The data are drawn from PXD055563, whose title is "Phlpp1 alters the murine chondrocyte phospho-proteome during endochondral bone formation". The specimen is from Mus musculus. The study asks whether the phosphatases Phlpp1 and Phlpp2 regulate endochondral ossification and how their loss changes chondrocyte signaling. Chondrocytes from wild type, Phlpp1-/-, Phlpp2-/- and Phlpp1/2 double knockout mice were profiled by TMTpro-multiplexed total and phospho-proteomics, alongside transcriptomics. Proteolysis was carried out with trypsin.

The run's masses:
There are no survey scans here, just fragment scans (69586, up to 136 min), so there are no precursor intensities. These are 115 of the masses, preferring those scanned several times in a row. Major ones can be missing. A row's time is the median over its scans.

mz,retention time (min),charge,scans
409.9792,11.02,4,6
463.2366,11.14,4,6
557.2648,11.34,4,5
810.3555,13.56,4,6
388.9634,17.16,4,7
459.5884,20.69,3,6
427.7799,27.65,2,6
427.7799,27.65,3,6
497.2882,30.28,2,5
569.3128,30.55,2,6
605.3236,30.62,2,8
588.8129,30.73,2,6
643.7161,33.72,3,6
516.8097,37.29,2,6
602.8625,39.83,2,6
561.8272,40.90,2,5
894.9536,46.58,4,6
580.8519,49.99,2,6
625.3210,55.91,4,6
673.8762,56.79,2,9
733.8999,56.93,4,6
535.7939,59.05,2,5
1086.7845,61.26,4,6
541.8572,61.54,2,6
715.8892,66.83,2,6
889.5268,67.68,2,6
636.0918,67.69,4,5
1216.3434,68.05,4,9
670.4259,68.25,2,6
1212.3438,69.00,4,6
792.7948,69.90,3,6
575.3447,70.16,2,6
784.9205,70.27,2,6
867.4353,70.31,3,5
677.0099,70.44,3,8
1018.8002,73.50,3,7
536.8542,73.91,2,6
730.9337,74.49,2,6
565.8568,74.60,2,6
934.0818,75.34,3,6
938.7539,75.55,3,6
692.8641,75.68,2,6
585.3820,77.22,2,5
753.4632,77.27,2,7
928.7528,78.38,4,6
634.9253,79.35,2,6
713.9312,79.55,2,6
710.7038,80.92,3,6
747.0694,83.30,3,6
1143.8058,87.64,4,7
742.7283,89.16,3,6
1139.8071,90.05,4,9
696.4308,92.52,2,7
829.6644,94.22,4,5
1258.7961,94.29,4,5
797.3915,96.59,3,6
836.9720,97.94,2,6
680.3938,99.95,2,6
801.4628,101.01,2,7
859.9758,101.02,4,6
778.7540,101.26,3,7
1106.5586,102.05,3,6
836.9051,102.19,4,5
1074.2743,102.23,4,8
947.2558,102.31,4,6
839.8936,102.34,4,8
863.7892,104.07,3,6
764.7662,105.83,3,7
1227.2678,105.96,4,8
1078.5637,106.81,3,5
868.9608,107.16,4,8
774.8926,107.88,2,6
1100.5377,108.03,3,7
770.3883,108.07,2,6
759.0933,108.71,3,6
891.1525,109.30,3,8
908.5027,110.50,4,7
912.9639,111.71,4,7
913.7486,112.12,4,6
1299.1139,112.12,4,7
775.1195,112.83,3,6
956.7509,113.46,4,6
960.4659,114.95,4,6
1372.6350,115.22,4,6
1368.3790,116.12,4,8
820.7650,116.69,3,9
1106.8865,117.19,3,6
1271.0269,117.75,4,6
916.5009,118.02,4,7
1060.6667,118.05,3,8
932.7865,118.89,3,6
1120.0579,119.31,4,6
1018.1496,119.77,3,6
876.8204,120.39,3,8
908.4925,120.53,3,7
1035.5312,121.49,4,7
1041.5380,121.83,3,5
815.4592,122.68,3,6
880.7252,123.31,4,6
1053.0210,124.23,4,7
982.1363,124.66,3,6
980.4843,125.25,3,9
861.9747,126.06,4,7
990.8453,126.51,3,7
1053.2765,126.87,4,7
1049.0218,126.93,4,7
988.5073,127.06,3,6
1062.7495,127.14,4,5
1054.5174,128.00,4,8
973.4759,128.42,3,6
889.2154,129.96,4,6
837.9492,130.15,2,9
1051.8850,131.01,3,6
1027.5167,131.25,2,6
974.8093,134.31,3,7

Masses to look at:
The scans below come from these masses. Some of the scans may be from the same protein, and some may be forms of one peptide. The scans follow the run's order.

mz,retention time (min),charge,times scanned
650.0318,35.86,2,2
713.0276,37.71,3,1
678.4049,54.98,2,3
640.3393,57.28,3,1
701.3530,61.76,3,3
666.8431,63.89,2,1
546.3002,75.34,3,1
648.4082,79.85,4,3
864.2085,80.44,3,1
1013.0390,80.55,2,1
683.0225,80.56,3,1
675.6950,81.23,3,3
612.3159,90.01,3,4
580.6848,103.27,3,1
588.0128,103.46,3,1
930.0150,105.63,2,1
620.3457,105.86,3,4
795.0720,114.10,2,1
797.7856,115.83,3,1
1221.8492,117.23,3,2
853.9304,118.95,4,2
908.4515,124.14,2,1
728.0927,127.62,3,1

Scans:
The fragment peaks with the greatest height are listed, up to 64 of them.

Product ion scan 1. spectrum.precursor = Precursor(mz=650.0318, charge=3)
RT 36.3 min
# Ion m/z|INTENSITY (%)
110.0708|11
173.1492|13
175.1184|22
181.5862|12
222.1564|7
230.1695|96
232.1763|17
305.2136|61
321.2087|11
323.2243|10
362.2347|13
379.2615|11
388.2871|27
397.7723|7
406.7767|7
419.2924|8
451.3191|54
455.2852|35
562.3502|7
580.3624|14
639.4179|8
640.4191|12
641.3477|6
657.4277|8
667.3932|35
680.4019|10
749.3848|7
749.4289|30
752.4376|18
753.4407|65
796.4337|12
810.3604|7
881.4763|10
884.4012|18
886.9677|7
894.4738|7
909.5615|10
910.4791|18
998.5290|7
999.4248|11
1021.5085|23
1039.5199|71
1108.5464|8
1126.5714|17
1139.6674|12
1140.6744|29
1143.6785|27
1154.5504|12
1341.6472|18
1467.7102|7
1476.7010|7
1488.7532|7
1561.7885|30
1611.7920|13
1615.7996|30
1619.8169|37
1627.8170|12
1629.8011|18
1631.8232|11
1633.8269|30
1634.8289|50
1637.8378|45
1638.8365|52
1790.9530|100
What each peak is:
- y1, 451.3191
- y2, 580.3624
- y3, 667.3932
- y4, 796.4337
- y5, 910.4791
- y6, 1039.5199
- y7, 1154.5504
- b1, 362.2347
- b2^2+, 397.7723
- b3, 909.5615
- b3^2+, 455.2852
- b6^2+, 641.3477
- b8^2+, 749.3848
- y2-H2O, 562.3502
- y6-H2O, 1021.5085
- intact tag, 305.2136
ID: [+304.2071]-GK[+304.2071]N[+0.9840]ENESEK[+304.2071] - 0.99

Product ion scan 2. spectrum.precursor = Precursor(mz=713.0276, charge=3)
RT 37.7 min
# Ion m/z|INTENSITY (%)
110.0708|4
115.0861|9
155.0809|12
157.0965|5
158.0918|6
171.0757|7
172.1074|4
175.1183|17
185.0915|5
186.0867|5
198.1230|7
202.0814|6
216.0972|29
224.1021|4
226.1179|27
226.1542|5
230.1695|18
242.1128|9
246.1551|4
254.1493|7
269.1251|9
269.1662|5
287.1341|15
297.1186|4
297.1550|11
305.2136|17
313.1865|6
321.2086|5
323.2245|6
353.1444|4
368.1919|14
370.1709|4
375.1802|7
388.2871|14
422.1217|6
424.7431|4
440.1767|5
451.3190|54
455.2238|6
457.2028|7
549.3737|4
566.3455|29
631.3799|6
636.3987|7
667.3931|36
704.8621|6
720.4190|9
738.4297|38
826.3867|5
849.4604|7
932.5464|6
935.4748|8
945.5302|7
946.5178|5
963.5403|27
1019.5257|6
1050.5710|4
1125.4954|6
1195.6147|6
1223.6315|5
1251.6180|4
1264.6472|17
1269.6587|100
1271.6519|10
What each peak is:
- y1, 451.3190
- y2, 566.3455
- y3, 667.3931
- y4, 738.4297
- y6, 963.5403
- y7, 1050.5710
- b2, 216.0972
- b3, 287.1341
- y4-H2O, 720.4190
- y5-NH3, 849.4604
- y5-H2O^2+, 424.7431
- y6-H2O, 945.5302
- y6-NH3, 946.5178
- b3-H2O, 269.1251
- b4-H2O, 370.1709
- b5-H2O, 457.2028
- int. SPG-H2O, 224.1021
- int. SPG, 242.1128
- int. PGV, 254.1493
- int. PQA, 297.1550
- int. PGVN, 368.1919
- int. PGVNS, 455.2238
- intact tag, 305.2136
ID: TNATSPGVNSSASPQATDK[+304.2071] - 0.90

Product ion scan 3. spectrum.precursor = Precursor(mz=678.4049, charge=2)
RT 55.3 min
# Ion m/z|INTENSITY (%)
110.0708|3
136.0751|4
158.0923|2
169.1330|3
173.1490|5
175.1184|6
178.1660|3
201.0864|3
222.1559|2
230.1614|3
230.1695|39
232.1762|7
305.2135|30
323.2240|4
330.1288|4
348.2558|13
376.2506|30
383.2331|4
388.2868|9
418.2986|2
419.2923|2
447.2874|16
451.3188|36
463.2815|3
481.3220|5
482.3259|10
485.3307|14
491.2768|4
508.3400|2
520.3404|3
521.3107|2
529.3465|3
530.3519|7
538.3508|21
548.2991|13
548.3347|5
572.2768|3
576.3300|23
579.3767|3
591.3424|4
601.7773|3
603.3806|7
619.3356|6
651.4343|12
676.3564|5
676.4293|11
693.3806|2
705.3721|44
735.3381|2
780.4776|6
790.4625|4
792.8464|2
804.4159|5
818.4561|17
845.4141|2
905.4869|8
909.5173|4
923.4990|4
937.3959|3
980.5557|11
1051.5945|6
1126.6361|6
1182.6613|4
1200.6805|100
What each peak is:
- y1, 451.3188
- y2, 538.3508
- y3, 651.4343
- y4, 780.4776
- y5, 909.5173
- y6, 980.5557
- b1, 376.2506
- b2, 447.2874
- b3, 576.3300
- b4, 705.3721
- b5, 818.4561
- b6, 905.4869
- y2-H2O, 520.3404
- a1, 348.2558
- a2, 419.2923
- a3, 548.3347
- a5, 790.4625
- int. AEE, 330.1288
- intact tag, 305.2135
ID: [+304.2071]-AAEELSK[+304.2071] - 0.99

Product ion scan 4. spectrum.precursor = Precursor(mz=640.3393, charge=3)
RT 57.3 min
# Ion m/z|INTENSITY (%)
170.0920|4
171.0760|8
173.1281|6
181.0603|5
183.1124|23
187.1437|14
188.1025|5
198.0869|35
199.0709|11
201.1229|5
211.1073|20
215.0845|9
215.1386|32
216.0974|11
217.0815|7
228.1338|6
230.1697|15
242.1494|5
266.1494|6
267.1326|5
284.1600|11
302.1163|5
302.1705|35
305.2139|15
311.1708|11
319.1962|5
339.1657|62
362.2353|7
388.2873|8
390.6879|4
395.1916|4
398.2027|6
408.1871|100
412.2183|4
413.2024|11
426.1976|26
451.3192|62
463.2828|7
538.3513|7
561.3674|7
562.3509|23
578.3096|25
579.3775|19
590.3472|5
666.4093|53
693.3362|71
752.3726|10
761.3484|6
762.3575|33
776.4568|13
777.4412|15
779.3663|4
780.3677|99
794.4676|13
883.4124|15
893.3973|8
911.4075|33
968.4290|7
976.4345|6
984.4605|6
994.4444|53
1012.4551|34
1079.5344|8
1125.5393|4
What each peak is:
- y1, 451.3192
- y2, 579.3775
- y3, 666.4093
- y4, 794.4676
- b1, 362.2353
- b2, 463.2828
- b3, 578.3096
- b4, 693.3362
- b5, 780.3677
- b6, 911.4075
- b7, 1012.4551
- b8, 1125.5393
- y2-H2O, 561.3674
- y2-NH3, 562.3509
- y4-H2O, 776.4568
- y4-NH3, 777.4412
- b5-H2O, 762.3575
- b6-H2O, 893.3973
- b7-H2O, 994.4444
- a5, 752.3726
- a6, 883.4124
- a7, 984.4605
- int. TL-CO, 187.1437
- int. QS-CO, 188.1025
- int. QS-H2O, 198.0869
- int. TD-H2O, 199.0709
- int. TL, 215.1386
- int. QS, 216.0974
- int. TD, 217.0815
- int. LQ, 242.1494
- intact tag, 305.2139
ID: [+304.2071]-GTDDSMTLQSQK[+304.2071] - 0.99

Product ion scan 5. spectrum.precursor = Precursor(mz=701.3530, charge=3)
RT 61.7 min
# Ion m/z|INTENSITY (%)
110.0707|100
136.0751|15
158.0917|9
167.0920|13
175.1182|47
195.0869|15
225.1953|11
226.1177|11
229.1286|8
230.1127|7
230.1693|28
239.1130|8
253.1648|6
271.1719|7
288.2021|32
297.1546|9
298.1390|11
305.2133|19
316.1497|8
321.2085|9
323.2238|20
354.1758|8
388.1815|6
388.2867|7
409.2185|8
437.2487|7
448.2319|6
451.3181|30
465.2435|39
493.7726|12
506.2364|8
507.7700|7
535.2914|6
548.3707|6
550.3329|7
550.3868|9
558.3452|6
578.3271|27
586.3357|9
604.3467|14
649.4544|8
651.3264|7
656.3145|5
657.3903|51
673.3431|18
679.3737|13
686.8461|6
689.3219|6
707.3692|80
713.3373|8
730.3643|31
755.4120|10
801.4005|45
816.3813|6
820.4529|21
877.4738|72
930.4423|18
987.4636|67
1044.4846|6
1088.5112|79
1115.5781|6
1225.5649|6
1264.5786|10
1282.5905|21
What each peak is:
- y1, 175.1182
- y4, 448.2319
- y6, 673.3431
- y7, 730.3643
- y8, 801.4005
- y9, 930.4423
- y10, 987.4636
- y11, 1088.5112
- y12, 1225.5649
- y13, 1282.5905
- b1, 465.2435
- b2, 578.3271
- b3, 707.3692
- b4, 820.4529
- b5, 877.4738
- b6^2+, 507.7700
- b7, 1115.5781
- b9^2+, 651.3264
- b10^2+, 686.8461
- y1-NH3, 158.0917
- y2-NH3, 229.1286
- y6-NH3, 656.3145
- y7-NH3, 713.3373
- y13-H2O, 1264.5786
- a1, 437.2487
- a2, 550.3329
- a3, 679.3737
- int. GH-CO, 167.0920
- int. GH, 195.0869
- int. PQ, 226.1177
- int. HT, 239.1130
- int. PQA, 297.1546
- int. AGPQ, 354.1758
- int. LGHT, 409.2185
- Imm-H, 110.0707
- intact tag, 305.2133
ID: [+304.2071]-C[+57.0215]LELGHTGEAGPQAMAR - 0.99

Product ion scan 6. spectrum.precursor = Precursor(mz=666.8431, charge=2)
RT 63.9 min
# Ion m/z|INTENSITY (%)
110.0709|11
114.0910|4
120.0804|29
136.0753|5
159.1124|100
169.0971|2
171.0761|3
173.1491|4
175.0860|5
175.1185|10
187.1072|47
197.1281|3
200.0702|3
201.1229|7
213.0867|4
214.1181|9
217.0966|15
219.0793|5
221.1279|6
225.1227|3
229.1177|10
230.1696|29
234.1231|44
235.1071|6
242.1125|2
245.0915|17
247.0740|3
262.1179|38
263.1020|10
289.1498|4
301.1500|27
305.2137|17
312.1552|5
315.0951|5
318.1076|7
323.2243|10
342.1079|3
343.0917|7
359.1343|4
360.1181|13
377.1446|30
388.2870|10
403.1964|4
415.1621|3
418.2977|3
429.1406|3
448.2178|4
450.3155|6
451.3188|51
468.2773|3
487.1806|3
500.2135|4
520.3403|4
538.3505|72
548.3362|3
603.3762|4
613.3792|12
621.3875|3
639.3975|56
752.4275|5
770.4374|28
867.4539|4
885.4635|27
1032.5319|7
What each peak is:
- y1, 451.3188
- y2, 538.3505
- y3, 639.3975
- y4, 770.4374
- y5, 885.4635
- y6, 1032.5319
- b2, 187.1072
- b3, 301.1500
- b4, 448.2178
- y2-H2O, 520.3403
- y3-H2O, 621.3875
- y4-H2O, 752.4275
- y5-H2O, 867.4539
- b2-H2O, 169.0971
- a2, 159.1124
- int. VN, 214.1181
- int. DM-CO, 219.0793
- int. NF-CO, 234.1231
- int. FD-CO, 235.1071
- int. DM, 247.0740
- int. NF, 262.1179
- int. FD, 263.1020
- int. NFD, 377.1446
- Imm-F, 120.0804
- intact tag, 305.2137
ID: SVNFDMTSK[+304.2071] - 0.99

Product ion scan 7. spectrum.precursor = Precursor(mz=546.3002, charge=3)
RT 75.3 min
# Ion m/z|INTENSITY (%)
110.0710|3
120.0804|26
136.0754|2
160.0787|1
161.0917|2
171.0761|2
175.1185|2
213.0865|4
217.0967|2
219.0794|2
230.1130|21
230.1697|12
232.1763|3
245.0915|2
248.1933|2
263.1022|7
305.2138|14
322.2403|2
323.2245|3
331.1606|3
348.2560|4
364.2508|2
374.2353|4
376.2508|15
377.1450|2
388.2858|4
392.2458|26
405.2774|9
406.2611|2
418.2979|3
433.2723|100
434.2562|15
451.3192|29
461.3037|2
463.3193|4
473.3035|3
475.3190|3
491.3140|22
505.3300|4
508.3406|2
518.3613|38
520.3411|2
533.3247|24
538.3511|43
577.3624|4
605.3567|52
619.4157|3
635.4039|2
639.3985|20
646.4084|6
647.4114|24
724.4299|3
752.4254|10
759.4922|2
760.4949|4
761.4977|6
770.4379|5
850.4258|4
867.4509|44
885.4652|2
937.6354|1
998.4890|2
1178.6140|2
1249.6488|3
Relative to scan 6, this peptide measures about 304.21 Da heavier. Recurring here: scan 6's y1, y2, y3, y4 and y5. Moved by the same mass: that scan's b2 to 491.3140, b3 to 605.3567, b4 to 752.4254.
What each peak is:
- y1, 451.3192
- y2, 538.3511
- y3, 639.3985
- y4, 770.4379
- y5, 885.4652
- b1, 392.2458
- b2, 491.3140
- b3, 605.3567
- b4, 752.4254
- b5, 867.4509
- b6, 998.4890
- y2-H2O, 520.3411
- b2-H2O, 473.3035
- b5-NH3, 850.4258
- a1, 364.2508
- a2, 463.3193
- a3, 577.3624
- a4, 724.4299
- int. FD, 263.1022
- int. NFD, 377.1450
- Imm-F, 120.0804
- intact tag, 305.2138
ID: [+304.2071]-SVNFDMTSK[+304.2071] - 0.99

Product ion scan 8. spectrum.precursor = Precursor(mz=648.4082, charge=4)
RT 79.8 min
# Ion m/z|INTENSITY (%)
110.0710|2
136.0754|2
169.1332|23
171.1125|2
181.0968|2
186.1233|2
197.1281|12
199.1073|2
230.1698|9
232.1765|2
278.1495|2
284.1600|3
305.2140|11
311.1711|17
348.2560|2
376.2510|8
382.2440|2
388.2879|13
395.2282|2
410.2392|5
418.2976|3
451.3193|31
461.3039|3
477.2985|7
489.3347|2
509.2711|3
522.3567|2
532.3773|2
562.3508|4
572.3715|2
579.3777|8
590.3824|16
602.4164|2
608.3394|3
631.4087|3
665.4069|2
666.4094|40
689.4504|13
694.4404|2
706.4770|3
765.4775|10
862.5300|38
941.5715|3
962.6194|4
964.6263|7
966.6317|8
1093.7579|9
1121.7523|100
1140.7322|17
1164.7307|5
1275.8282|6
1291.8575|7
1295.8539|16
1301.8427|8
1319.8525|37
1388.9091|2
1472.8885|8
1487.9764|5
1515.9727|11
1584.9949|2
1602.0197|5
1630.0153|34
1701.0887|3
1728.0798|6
What each peak is:
- y1, 451.3193
- y2, 579.3777
- y3, 666.4094
- y4, 765.4775
- y5, 862.5300
- b1, 376.2510
- b2, 477.2985
- b3, 590.3824
- b4, 689.4504
- b5, 1121.7523
- b7, 1319.8525
- b9, 1515.9727
- b10, 1630.0153
- y2-NH3, 562.3508
- b3-H2O, 572.3715
- b7-H2O, 1301.8427
- a1, 348.2560
- a5, 1093.7579
- a7, 1291.8575
- a9, 1487.9764
- a10, 1602.0197
- int. PV-CO, 169.1332
- int. PT-CO, 171.1125
- int. PT-H2O, 181.0968
- int. PV, 197.1281
- int. PT, 199.1073
- int. PVS, 284.1600
- int. PVN, 311.1711
- int. PTPV, 395.2282
- int. PVNV, 410.2392
- int. PTPVN, 509.2711
- int. VK[+304.2071], 532.3773
- int. PTPVNV, 608.3394
- int. K[+304.2071]PT, 631.4087
- intact tag, 305.2140
ID: [+304.2071]-ATLVK[+304.2071]PTPVNVPVSQK[+304.2071] - 0.99

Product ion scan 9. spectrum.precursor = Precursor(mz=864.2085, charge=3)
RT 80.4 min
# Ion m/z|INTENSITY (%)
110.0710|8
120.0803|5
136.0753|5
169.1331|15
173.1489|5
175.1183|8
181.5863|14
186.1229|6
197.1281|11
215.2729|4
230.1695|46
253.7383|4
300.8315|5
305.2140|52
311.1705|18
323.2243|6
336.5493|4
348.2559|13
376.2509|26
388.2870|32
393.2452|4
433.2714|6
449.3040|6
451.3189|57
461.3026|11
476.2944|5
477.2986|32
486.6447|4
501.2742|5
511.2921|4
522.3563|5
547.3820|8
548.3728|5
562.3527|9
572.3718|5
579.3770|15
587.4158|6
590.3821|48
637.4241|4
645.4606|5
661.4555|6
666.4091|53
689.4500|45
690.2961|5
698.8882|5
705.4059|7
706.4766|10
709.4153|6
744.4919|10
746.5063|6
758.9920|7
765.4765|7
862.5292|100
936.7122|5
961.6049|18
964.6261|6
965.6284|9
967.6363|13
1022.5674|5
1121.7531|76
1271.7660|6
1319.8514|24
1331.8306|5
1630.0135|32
Same neutral mass as scan 8, at another charge. Shared peaks include that scan's b5, b7, b10, y1, y2, y3, y4 and y5.
What each peak is:
- y1, 451.3189
- y2, 579.3770
- y3, 666.4091
- y4, 765.4765
- y5, 862.5292
- y6, 961.6049
- y9, 1271.7660
- b1, 376.2509
- b2, 477.2986
- b3, 590.3821
- b4, 689.4500
- b5, 1121.7531
- b7, 1319.8514
- b10, 1630.0135
- y2-NH3, 562.3527
- b3-H2O, 572.3718
- a1, 348.2559
- a2, 449.3040
- a4, 661.4555
- int. PV-CO, 169.1331
- int. PV, 197.1281
- int. PVN, 311.1705
- int. LVK[+304.2071], 645.4606
- int. TLVK[+304.2071], 746.5063
- intact tag, 305.2140
ID: [+304.2071]-ATLVK[+304.2071]PTPVNVPVSQK[+304.2071] - 0.99

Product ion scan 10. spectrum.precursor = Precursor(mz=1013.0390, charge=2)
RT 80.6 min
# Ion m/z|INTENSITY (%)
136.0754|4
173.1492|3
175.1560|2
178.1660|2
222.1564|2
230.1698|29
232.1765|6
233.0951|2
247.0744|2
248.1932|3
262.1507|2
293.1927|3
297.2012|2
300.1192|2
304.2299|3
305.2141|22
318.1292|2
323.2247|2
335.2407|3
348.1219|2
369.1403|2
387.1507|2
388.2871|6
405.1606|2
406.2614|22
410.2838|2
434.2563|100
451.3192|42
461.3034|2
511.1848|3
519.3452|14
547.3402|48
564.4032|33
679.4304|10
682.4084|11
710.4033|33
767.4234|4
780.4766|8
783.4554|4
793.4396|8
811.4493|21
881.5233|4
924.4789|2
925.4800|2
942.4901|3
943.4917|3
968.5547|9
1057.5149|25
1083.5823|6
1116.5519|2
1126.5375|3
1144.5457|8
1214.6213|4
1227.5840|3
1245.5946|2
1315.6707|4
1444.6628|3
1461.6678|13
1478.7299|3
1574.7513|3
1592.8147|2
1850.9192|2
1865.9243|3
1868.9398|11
What each peak is:
- y1, 451.3192
- y2, 564.4032
- y3, 679.4304
- y4, 780.4766
- y5, 881.5233
- y6, 968.5547
- y7, 1083.5823
- y8, 1214.6213
- y9, 1315.6707
- y10, 1478.7299
- b1, 434.2563
- b2, 547.3402
- b3, 710.4033
- b4, 811.4493
- b5, 942.4901
- b6, 1057.5149
- b7, 1144.5457
- b8, 1245.5946
- b10, 1461.6678
- b11, 1574.7513
- b4-H2O, 793.4396
- b5-H2O, 924.4789
- b7-H2O, 1126.5375
- b8-H2O, 1227.5840
- a1, 406.2614
- a2, 519.3452
- a3, 682.4084
- a4, 783.4554
- a7, 1116.5519
- int. TM, 233.0951
- int. MD, 247.0744
- int. TTD-H2O, 300.1192
- int. TTD, 318.1292
- int. TMD, 348.1219
- int. DSTT, 405.1606
- int. YTMD, 511.1848
- Imm-Y, 136.0754
- intact tag, 305.2141
- b5-H2O isotope, 925.4800
- b5 isotope, 943.4917
ID: [+304.2071]-EIYTMDSTTDIK[+304.2071] - 0.99

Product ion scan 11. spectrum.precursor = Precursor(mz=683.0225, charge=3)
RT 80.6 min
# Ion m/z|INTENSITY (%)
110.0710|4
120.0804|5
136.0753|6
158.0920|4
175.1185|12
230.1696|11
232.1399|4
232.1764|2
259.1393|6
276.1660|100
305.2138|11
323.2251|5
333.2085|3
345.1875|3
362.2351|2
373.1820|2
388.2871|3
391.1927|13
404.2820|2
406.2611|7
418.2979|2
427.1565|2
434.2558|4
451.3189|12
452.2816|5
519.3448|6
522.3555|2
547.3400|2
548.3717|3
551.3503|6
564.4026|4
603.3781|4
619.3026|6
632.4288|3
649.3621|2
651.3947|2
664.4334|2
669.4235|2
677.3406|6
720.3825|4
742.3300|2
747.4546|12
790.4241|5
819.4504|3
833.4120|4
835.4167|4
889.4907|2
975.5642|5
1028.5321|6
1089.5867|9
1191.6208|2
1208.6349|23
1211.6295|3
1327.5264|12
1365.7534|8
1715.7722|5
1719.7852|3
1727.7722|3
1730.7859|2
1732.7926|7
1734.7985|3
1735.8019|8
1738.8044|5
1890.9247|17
What each peak is:
- y1, 451.3189
- y2, 564.4026
- b1, 434.2558
- b2, 547.3400
- a1, 406.2611
- a2, 519.3448
- p-NH3^3+, 677.3406
- Imm-Y, 136.0753
- intact tag, 305.2138
ID: [+304.2071]-EIYTMDSTTDIK[+304.2071] with a sodium ion in place of a proton (+21.982 Da) (unlocalised) - 0.35

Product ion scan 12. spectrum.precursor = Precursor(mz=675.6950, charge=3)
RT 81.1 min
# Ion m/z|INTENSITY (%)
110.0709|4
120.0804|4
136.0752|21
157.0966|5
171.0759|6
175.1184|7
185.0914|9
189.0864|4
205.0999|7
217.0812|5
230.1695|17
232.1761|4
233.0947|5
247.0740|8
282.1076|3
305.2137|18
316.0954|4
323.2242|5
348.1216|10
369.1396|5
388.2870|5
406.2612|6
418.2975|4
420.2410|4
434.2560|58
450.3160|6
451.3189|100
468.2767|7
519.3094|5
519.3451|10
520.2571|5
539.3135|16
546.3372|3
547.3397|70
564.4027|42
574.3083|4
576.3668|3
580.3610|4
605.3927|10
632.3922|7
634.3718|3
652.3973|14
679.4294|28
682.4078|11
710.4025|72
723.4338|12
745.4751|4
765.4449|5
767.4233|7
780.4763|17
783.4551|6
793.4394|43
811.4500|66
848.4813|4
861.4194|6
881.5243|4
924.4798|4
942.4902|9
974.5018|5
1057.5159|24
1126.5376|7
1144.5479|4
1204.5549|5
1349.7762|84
Same neutral mass as scan 10, in a different charge state. Recurring here: scan 10's b5, b6, b7, y1, y2, y3, y4 and y5.
What each peak is:
- y1, 451.3189
- y2, 564.4027
- y3, 679.4294
- y4, 780.4763
- y5, 881.5243
- b1, 434.2560
- b2, 547.3397
- b3, 710.4025
- b4, 811.4500
- b5, 942.4902
- b6, 1057.5159
- b7, 1144.5479
- b4-H2O, 793.4394
- b5-H2O, 924.4798
- b7-H2O, 1126.5376
- a1, 406.2612
- a2, 519.3451
- a3, 682.4078
- a4, 783.4551
- int. ST-H2O, 171.0759
- int. ST, 189.0864
- int. TM-CO, 205.0999
- int. TD, 217.0812
- int. TM, 233.0947
- int. MD, 247.0740
- int. TMD, 348.1216
- Imm-Y, 136.0752
- intact tag, 305.2137
ID: [+304.2071]-EIYTMDSTTDIK[+304.2071] - 0.99

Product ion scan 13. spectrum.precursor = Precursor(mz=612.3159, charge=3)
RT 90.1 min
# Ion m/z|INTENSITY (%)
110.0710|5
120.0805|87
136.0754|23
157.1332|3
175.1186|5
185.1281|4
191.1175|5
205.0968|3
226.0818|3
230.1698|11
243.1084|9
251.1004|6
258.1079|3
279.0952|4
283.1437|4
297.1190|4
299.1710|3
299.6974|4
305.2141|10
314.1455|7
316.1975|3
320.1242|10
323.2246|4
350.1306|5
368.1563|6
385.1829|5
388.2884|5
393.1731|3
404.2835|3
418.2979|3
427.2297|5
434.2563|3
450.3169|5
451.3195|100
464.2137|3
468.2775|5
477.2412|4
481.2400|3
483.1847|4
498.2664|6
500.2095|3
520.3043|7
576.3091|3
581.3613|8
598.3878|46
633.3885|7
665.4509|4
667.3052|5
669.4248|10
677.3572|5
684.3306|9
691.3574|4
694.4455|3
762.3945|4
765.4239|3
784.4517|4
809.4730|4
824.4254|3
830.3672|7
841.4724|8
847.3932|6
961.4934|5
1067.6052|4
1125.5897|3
What each peak is:
- y1, 451.3195
- y2, 598.3878
- y2^2+, 299.6974
- y3, 669.4248
- y4, 784.4517
- y5, 841.4724
- y7^2+, 576.3091
- b2, 185.1281
- b3, 299.1710
- b4, 427.2297
- b5, 498.2664
- b7, 684.3306
- b8, 847.3932
- y2-NH3, 581.3613
- b5-NH3, 481.2400
- b7-NH3, 667.3052
- b8-NH3, 830.3672
- a2, 157.1332
- int. FG, 205.0968
- int. NQ, 243.1084
- int. DY-CO, 251.1004
- int. AAD, 258.1079
- int. DY, 279.0952
- int. ANQ, 314.1455
- int. FGD, 320.1242
- int. ANQA, 385.1829
- int. DYFG, 483.1847
- Imm-F, 120.0805
- Imm-Y, 136.0754
- intact tag, 305.2141
ID: LANQAADYFGDAFK[+304.2071] - 0.99

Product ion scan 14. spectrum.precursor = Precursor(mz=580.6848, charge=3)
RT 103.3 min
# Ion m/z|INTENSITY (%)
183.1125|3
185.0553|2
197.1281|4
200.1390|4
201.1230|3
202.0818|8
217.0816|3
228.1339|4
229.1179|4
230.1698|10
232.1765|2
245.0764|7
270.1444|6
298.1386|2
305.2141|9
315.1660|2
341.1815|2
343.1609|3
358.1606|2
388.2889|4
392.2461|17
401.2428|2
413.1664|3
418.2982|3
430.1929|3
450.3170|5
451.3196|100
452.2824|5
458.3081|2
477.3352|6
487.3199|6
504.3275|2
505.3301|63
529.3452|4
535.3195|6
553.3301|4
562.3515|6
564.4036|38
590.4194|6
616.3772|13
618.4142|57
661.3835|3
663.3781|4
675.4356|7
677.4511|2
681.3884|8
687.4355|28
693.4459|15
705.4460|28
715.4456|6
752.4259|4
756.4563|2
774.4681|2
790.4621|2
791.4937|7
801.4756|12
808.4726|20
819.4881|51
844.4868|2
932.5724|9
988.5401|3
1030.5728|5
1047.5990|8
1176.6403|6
What each peak is:
- y1, 451.3196
- y2, 564.4036
- y3, 693.4459
- y4, 808.4726
- b1, 392.2461
- b2, 505.3301
- b3, 618.4142
- b4, 705.4460
- b5, 819.4881
- b6, 932.5724
- b7, 1047.5990
- b8, 1176.6403
- y3-H2O, 675.4356
- y4-H2O, 790.4621
- b2-H2O, 487.3199
- b4-H2O, 687.4355
- b5-H2O, 801.4756
- b7-NH3, 1030.5728
- a2, 477.3352
- a3, 590.4194
- a4, 677.4511
- a5, 791.4937
- int. LS-H2O, 183.1125
- int. NL-CO, 200.1390
- int. LS, 201.1230
- int. SN, 202.0818
- int. DE-CO, 217.0816
- int. NL, 228.1339
- int. LD, 229.1179
- int. DE, 245.0764
- int. LSN, 315.1660
- int. NLD, 343.1609
- int. LDE, 358.1606
- int. SNLD, 430.1929
- intact tag, 305.2141
ID: [+304.2071]-SLLSNLDEIK[+304.2071] - 0.99

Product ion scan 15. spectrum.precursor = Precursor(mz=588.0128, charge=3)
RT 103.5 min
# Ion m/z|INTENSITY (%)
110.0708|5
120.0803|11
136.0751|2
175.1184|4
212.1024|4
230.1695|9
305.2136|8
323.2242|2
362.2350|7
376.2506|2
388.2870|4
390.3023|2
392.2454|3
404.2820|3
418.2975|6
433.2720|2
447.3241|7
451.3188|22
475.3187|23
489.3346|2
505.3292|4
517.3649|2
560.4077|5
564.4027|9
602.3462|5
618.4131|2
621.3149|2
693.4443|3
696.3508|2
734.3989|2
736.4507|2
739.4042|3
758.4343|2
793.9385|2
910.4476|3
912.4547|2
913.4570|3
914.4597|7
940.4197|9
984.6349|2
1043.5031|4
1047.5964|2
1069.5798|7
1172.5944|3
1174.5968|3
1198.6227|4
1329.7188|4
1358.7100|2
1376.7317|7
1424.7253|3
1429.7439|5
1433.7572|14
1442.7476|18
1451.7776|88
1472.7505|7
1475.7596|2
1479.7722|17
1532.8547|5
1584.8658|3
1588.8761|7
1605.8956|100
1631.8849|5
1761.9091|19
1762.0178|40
What each peak is:
- y1, 451.3188
- y2, 564.4027
- y3, 693.4443
- b1, 392.2454
- b2, 505.3292
- b3, 618.4131
- b7, 1069.5798
- b8, 1198.6227
- p, 1762.0178
- intact tag, 305.2136
ID: [+304.2071]-SLLSNLDEIK[+304.2071] + a sodium ion in place of a proton (+21.982 Da) (site open) - 0.40

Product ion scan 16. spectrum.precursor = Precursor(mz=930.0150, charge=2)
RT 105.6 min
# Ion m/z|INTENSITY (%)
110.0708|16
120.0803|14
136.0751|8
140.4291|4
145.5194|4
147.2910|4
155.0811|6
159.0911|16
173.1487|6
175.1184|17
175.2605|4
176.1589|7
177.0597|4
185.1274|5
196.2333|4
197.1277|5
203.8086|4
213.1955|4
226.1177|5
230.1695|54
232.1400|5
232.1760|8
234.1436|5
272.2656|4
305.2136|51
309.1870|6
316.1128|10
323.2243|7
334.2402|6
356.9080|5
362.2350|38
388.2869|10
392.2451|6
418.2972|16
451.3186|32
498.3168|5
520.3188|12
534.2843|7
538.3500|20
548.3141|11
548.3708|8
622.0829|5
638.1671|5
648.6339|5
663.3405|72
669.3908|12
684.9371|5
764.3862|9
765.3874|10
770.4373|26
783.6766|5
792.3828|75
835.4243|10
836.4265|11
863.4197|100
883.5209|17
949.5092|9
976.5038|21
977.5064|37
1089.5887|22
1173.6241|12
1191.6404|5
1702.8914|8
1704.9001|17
What each peak is:
- y1, 451.3186
- y2, 538.3500
- y3, 669.3908
- y4, 770.4373
- y5, 883.5209
- b1, 362.2350
- b2, 548.3141
- b3, 663.3405
- b4, 792.3828
- b5, 863.4197
- b6, 976.5038
- b7, 1089.5887
- a1, 334.2402
- a2, 520.3188
- a4, 764.3862
- a5, 835.4243
- int. AL, 185.1274
- int. DEA, 316.1128
- Imm-W, 159.0911
- intact tag, 305.2136
- a5 isotope, 836.4265
ID: [+304.2071]-GWDEALLTMSK[+304.2071] - 0.99

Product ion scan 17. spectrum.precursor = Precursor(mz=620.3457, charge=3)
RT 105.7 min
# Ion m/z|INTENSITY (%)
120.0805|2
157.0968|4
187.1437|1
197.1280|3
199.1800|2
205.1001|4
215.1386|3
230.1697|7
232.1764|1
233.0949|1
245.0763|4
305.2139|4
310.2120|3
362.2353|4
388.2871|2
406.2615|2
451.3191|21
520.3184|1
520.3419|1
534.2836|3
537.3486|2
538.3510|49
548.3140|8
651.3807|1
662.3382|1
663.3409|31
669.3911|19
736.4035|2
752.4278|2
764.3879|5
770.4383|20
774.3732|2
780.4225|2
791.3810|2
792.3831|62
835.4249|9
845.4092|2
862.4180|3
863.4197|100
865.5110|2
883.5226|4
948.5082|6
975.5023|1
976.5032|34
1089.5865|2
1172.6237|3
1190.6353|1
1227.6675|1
Same neutral mass as scan 16, at another charge and at about the same time. Recurring here: that scan's b5, b6, b7, y1, y2, y3, y4 and y5.
What each peak is:
- y1, 451.3191
- y2, 538.3510
- y3, 669.3911
- y4, 770.4383
- y5, 883.5226
- b1, 362.2353
- b2, 548.3140
- b3, 663.3409
- b4, 792.3831
- b5, 863.4197
- b6, 976.5032
- b7, 1089.5865
- b8, 1190.6353
- y2-H2O, 520.3419
- y3-H2O, 651.3807
- y4-H2O, 752.4278
- y5-H2O, 865.5110
- b4-H2O, 774.3732
- b5-H2O, 845.4092
- b8-H2O, 1172.6237
- a2, 520.3184
- a4, 764.3879
- a5, 835.4249
- a6, 948.5082
- int. LT-CO, 187.1437
- int. LT-H2O, 197.1280
- int. TM-CO, 205.1001
- int. LT, 215.1386
- int. TM, 233.0949
- int. DE, 245.0763
- intact tag, 305.2139
ID: [+304.2071]-GWDEALLTMSK[+304.2071] - 0.99

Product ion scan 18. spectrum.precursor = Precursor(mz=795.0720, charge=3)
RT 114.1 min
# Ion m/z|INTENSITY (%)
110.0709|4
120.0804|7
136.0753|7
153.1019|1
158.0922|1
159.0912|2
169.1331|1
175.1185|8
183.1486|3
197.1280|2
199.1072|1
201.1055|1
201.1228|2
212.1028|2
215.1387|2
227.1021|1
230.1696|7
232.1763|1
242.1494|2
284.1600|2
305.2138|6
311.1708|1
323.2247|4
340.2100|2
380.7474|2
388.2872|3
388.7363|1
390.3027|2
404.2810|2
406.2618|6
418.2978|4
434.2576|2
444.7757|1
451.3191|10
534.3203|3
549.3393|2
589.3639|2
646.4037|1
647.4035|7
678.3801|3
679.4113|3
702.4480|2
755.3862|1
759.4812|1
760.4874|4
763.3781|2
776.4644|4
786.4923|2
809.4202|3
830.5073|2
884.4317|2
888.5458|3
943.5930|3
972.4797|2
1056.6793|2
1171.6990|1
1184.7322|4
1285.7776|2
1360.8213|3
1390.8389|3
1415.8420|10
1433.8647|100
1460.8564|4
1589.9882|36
What each peak is:
- y1, 451.3191
- y3, 679.4113
- y3^2+, 340.2100
- y4, 776.4644
- y4^2+, 388.7363
- b1, 418.2978
- b2, 549.3393
- b3, 678.3801
- b4, 809.4202
- b5, 972.4797
- a1, 390.3027
- Imm-F, 120.0804
- Imm-Y, 136.0753
- intact tag, 305.2138
ID: [+304.2071]-LMEMYNNVFC[+57.0215]PPMK[+304.2071] at M+1 - 0.90

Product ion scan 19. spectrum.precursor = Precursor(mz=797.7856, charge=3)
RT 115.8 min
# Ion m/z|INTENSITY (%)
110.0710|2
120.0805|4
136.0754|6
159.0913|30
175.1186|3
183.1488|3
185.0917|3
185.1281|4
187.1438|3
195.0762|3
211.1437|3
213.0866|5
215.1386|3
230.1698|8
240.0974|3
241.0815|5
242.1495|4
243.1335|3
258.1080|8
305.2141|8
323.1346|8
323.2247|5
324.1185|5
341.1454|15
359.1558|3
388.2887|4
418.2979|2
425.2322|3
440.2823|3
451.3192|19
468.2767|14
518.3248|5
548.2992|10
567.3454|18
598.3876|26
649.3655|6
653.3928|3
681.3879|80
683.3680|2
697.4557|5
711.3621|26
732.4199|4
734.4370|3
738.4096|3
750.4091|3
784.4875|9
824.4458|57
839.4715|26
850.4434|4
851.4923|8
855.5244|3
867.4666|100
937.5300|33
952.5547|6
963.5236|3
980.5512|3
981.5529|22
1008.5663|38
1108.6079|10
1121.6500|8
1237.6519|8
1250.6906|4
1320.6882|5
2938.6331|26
What each peak is:
- y1, 451.3192
- y2, 598.3876
- y3, 697.4557
- y4, 784.4875
- y5, 855.5244
- b2, 548.2992
- b3, 711.3621
- b4, 824.4458
- b5, 937.5300
- b6, 1008.5663
- b7, 1121.6500
- b8, 1250.6906
- a3, 683.3680
- Imm-F, 120.0805
- Imm-Y, 136.0754
- intact tag, 305.2141
ID: [+304.2071]-NEYLLALEATNASVFK[+304.2071] - 0.99

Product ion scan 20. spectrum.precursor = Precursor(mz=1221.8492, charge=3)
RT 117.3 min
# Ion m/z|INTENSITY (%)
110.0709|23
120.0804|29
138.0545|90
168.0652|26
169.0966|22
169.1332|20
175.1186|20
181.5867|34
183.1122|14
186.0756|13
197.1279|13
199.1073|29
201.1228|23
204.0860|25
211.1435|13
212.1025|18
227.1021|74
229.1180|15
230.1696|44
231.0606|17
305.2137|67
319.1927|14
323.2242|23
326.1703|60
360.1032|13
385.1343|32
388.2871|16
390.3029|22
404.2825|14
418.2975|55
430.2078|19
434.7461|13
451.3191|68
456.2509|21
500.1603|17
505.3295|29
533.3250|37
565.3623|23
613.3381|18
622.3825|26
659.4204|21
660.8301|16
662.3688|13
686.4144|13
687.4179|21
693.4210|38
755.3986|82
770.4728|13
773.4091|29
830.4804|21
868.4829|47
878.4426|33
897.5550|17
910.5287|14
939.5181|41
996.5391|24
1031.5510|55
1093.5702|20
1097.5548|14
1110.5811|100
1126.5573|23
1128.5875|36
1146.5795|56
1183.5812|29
What each peak is:
- b1, 418.2975
- b2, 533.3250
- b3, 662.3688
- b5, 878.4426
- b7, 1126.5573
- b8, 1183.5812
- y2-H2O, 229.1180
- a1, 390.3029
- a2, 505.3295
- Imm-F, 120.0804
- intact tag, 305.2137
ID: [+304.2071]-IN[+0.9840]ETDTFGPGDDDEIQFDDIGDDDEDIDDI - 0.60

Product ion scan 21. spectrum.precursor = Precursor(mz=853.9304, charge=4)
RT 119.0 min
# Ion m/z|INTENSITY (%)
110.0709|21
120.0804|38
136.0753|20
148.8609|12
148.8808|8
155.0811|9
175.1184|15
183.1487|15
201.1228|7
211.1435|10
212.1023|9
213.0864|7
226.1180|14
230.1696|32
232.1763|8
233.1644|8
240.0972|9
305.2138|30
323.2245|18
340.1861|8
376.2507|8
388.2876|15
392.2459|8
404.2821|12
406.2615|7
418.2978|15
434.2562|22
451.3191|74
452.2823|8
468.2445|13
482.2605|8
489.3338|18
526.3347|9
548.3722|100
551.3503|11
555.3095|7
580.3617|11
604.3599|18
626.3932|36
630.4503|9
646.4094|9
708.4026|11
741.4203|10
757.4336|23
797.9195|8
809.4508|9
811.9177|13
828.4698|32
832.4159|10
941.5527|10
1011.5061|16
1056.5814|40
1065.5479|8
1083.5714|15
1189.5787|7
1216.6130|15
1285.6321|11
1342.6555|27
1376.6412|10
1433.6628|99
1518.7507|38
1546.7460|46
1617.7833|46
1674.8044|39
What each peak is:
- y1, 451.3191
- y2, 548.3722
- y3, 708.4026
- y4, 809.4508
- y6, 1011.5061
- b1, 376.2507
- b2, 489.3338
- b3, 626.3932
- b4, 757.4336
- b5, 828.4698
- b6, 941.5527
- b7, 1056.5814
- b8, 1216.6130
- b9, 1376.6412
- b10, 1433.6628
- b11, 1546.7460
- b12, 1617.7833
- b13, 1674.8044
- a11, 1518.7507
- int. GP, 155.0811
- int. PL-CO, 183.1487
- int. IS, 201.1228
- int. PL, 211.1435
- int. AGP, 226.1180
- int. PLE, 340.1861
- int. PLEQ, 468.2445
- Imm-H, 110.0709
- Imm-F, 120.0804
- intact tag, 305.2138
ID: [+304.2071]-AIHMALDC[+57.0215]C[+57.0215]GIAGPLEQFISDTC[+57.0215]PK[+304.2071] - 0.99

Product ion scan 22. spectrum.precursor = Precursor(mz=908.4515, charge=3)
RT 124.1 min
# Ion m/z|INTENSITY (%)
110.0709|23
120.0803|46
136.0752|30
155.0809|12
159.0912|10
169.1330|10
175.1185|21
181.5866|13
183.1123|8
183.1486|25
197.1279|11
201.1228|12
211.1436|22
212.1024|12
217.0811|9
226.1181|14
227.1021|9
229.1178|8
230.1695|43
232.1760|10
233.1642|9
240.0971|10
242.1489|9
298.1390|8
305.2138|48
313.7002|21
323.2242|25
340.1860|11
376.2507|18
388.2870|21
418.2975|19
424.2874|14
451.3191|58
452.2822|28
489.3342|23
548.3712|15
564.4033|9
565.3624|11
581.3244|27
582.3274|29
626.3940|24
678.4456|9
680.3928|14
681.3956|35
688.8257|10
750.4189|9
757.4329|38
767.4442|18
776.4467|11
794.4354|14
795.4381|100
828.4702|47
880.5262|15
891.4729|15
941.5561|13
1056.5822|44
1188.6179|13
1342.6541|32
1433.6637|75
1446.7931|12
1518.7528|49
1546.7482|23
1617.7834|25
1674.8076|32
Against scan 21, the neutral mass is about 689.36 Da lighter. Shared peaks include that scan's b4, b5, b6, b7, b10, b11, b12 and b13.
What each peak is:
- b1, 376.2507
- b2, 489.3342
- b3, 626.3940
- b3^2+, 313.7002
- b4, 757.4329
- b5, 828.4702
- b6, 941.5561
- b7, 1056.5822
- b9^2+, 688.8257
- b10, 1433.6637
- b11, 1546.7482
- b12, 1617.7834
- b13, 1674.8076
- y2-H2O, 217.0811
- a11, 1518.7528
- int. AGP, 226.1181
- int. GIA, 242.1489
- int. PLE, 340.1860
- Imm-H, 110.0709
- Imm-F, 120.0803
- intact tag, 305.2138
ID: [+304.2071]-AIHMALDC[+57.0215]C[+57.0215]GIAGPLEQFISDT - 0.90

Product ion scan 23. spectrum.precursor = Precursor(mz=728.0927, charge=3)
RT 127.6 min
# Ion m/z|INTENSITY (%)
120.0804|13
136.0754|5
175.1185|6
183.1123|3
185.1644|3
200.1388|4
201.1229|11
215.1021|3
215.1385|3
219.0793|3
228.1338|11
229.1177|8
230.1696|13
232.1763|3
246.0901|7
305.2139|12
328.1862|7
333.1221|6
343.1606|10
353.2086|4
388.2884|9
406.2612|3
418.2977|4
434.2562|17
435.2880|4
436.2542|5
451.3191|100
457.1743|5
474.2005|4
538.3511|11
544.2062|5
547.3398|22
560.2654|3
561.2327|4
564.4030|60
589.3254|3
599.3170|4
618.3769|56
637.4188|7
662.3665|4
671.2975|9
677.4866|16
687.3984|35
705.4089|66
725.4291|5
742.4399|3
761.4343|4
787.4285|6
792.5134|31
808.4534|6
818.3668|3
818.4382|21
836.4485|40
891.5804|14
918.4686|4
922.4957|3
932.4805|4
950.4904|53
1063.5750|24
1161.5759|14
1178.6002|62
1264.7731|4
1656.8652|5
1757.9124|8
What each peak is:
- y1, 451.3191
- y2, 564.4030
- y3, 677.4866
- y4, 792.5134
- y5, 891.5804
- b1, 434.2562
- b2, 547.3398
- b3, 618.3769
- b4, 705.4089
- b5, 836.4485
- b6, 950.4904
- b7, 1063.5750
- b8, 1178.6002
- b4-H2O, 687.3984
- b5-H2O, 818.4382
- b6-H2O, 932.4805
- b8-NH3, 1161.5759
- a1, 406.2612
- a5, 808.4534
- a6, 922.4957
- int. NL-CO, 200.1388
- int. LD-CO, 201.1229
- int. VD, 215.1021
- int. SM, 219.0793
- int. NL, 228.1338
- int. LD, 229.1177
- int. MN, 246.0901
- int. DIV, 328.1862
- int. SMN, 333.1221
- int. NLD, 343.1606
- int. MNLD, 474.2005
- intact tag, 305.2139
ID: [+304.2071]-ELASMNLDIVDLLK[+304.2071] - 0.99

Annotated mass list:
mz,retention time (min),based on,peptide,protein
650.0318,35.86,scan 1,[+304.2071]-GK[+304.2071]N[+0.9840]ENESEK[+304.2071],Eif1ax (or a close relative)
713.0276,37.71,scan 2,TNATSPGVNSSASPQATDK[+304.2071],Srgap2
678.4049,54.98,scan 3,[+304.2071]-AAEELSK[+304.2071],Pdcd6ip
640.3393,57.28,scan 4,[+304.2071]-GTDDSMTLQSQK[+304.2071],Sap18
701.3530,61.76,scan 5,[+304.2071]-C[+57.0215]LELGHTGEAGPQAMAR,Pfas
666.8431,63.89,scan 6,SVNFDMTSK[+304.2071],Pdcd6ip
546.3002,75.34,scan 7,[+304.2071]-SVNFDMTSK[+304.2071],Pdcd6ip
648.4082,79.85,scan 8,[+304.2071]-ATLVK[+304.2071]PTPVNVPVSQK[+304.2071],Pdcd6ip
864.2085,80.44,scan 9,[+304.2071]-ATLVK[+304.2071]PTPVNVPVSQK[+304.2071],Pdcd6ip
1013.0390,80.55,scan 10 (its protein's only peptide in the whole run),[+304.2071]-EIYTMDSTTDIK[+304.2071],Lamp1 (rests on one peptide)
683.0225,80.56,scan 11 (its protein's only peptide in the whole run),[+304.2071]-EIYTMDSTTDIK[+304.2071] with a sodium ion in place of a proton (+21.982 Da); the site is not settled (only a guess),"Lamp1, if the peptide is right (rests on one peptide)"
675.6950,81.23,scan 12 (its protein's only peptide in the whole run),[+304.2071]-EIYTMDSTTDIK[+304.2071],Lamp1 (rests on one peptide)
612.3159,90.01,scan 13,LANQAADYFGDAFK[+304.2071],Pdcd6ip
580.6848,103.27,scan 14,[+304.2071]-SLLSNLDEIK[+304.2071],Pdcd6ip
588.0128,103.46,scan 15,[+304.2071]-SLLSNLDEIK[+304.2071] with a sodium ion in place of a proton (+21.982 Da); the site is not settled (only a guess),"Pdcd6ip, if the peptide is right"
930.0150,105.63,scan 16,[+304.2071]-GWDEALLTMSK[+304.2071],Fkbp3
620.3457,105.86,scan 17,[+304.2071]-GWDEALLTMSK[+304.2071],Fkbp3
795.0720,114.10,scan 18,[+304.2071]-LMEMYNNVFC[+57.0215]PPMK[+304.2071] at M+1,Srgap2
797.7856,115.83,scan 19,[+304.2071]-NEYLLALEATNASVFK[+304.2071],Srgap2
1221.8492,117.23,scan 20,[+304.2071]-IN[+0.9840]ETDTFGPGDDDEIQFDDIGDDDEDIDDI (uncertain),"Eif1ax (or a close relative), if the peptide is right"
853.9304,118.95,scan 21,[+304.2071]-AIHMALDC[+57.0215]C[+57.0215]GIAGPLEQFISDTC[+57.0215]PK[+304.2071],Cd9
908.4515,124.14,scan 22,[+304.2071]-AIHMALDC[+57.0215]C[+57.0215]GIAGPLEQFISDT,Cd9
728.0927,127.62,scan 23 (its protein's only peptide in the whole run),[+304.2071]-ELASMNLDIVDLLK[+304.2071],Rhobtb3 (rests on one peptide)

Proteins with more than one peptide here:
- Scans 2, 18 and 19: 3 peptides of SLIT-ROBO Rho GTPase-activating protein 2 (Srgap2, Q91Z67). These scans cover residues 251-266, 329-342 and 1049-1067 of its 1071 residues.
- Scans 3, 6, 7, 8, 9, 13 and 14: 5 peptides of Programmed cell death 6-interacting protein (Pdcd6ip, Q9WU78). These scans cover residues 42-48, 216-229, 335-350, 554-563 and 575-583 of its 869 residues. Scan 15 may belong here too.
- Scans 21 and 22: 2 peptides of CD9 antigen (Cd9, P40240). These scans cover residues 143-167 of its 226 residues.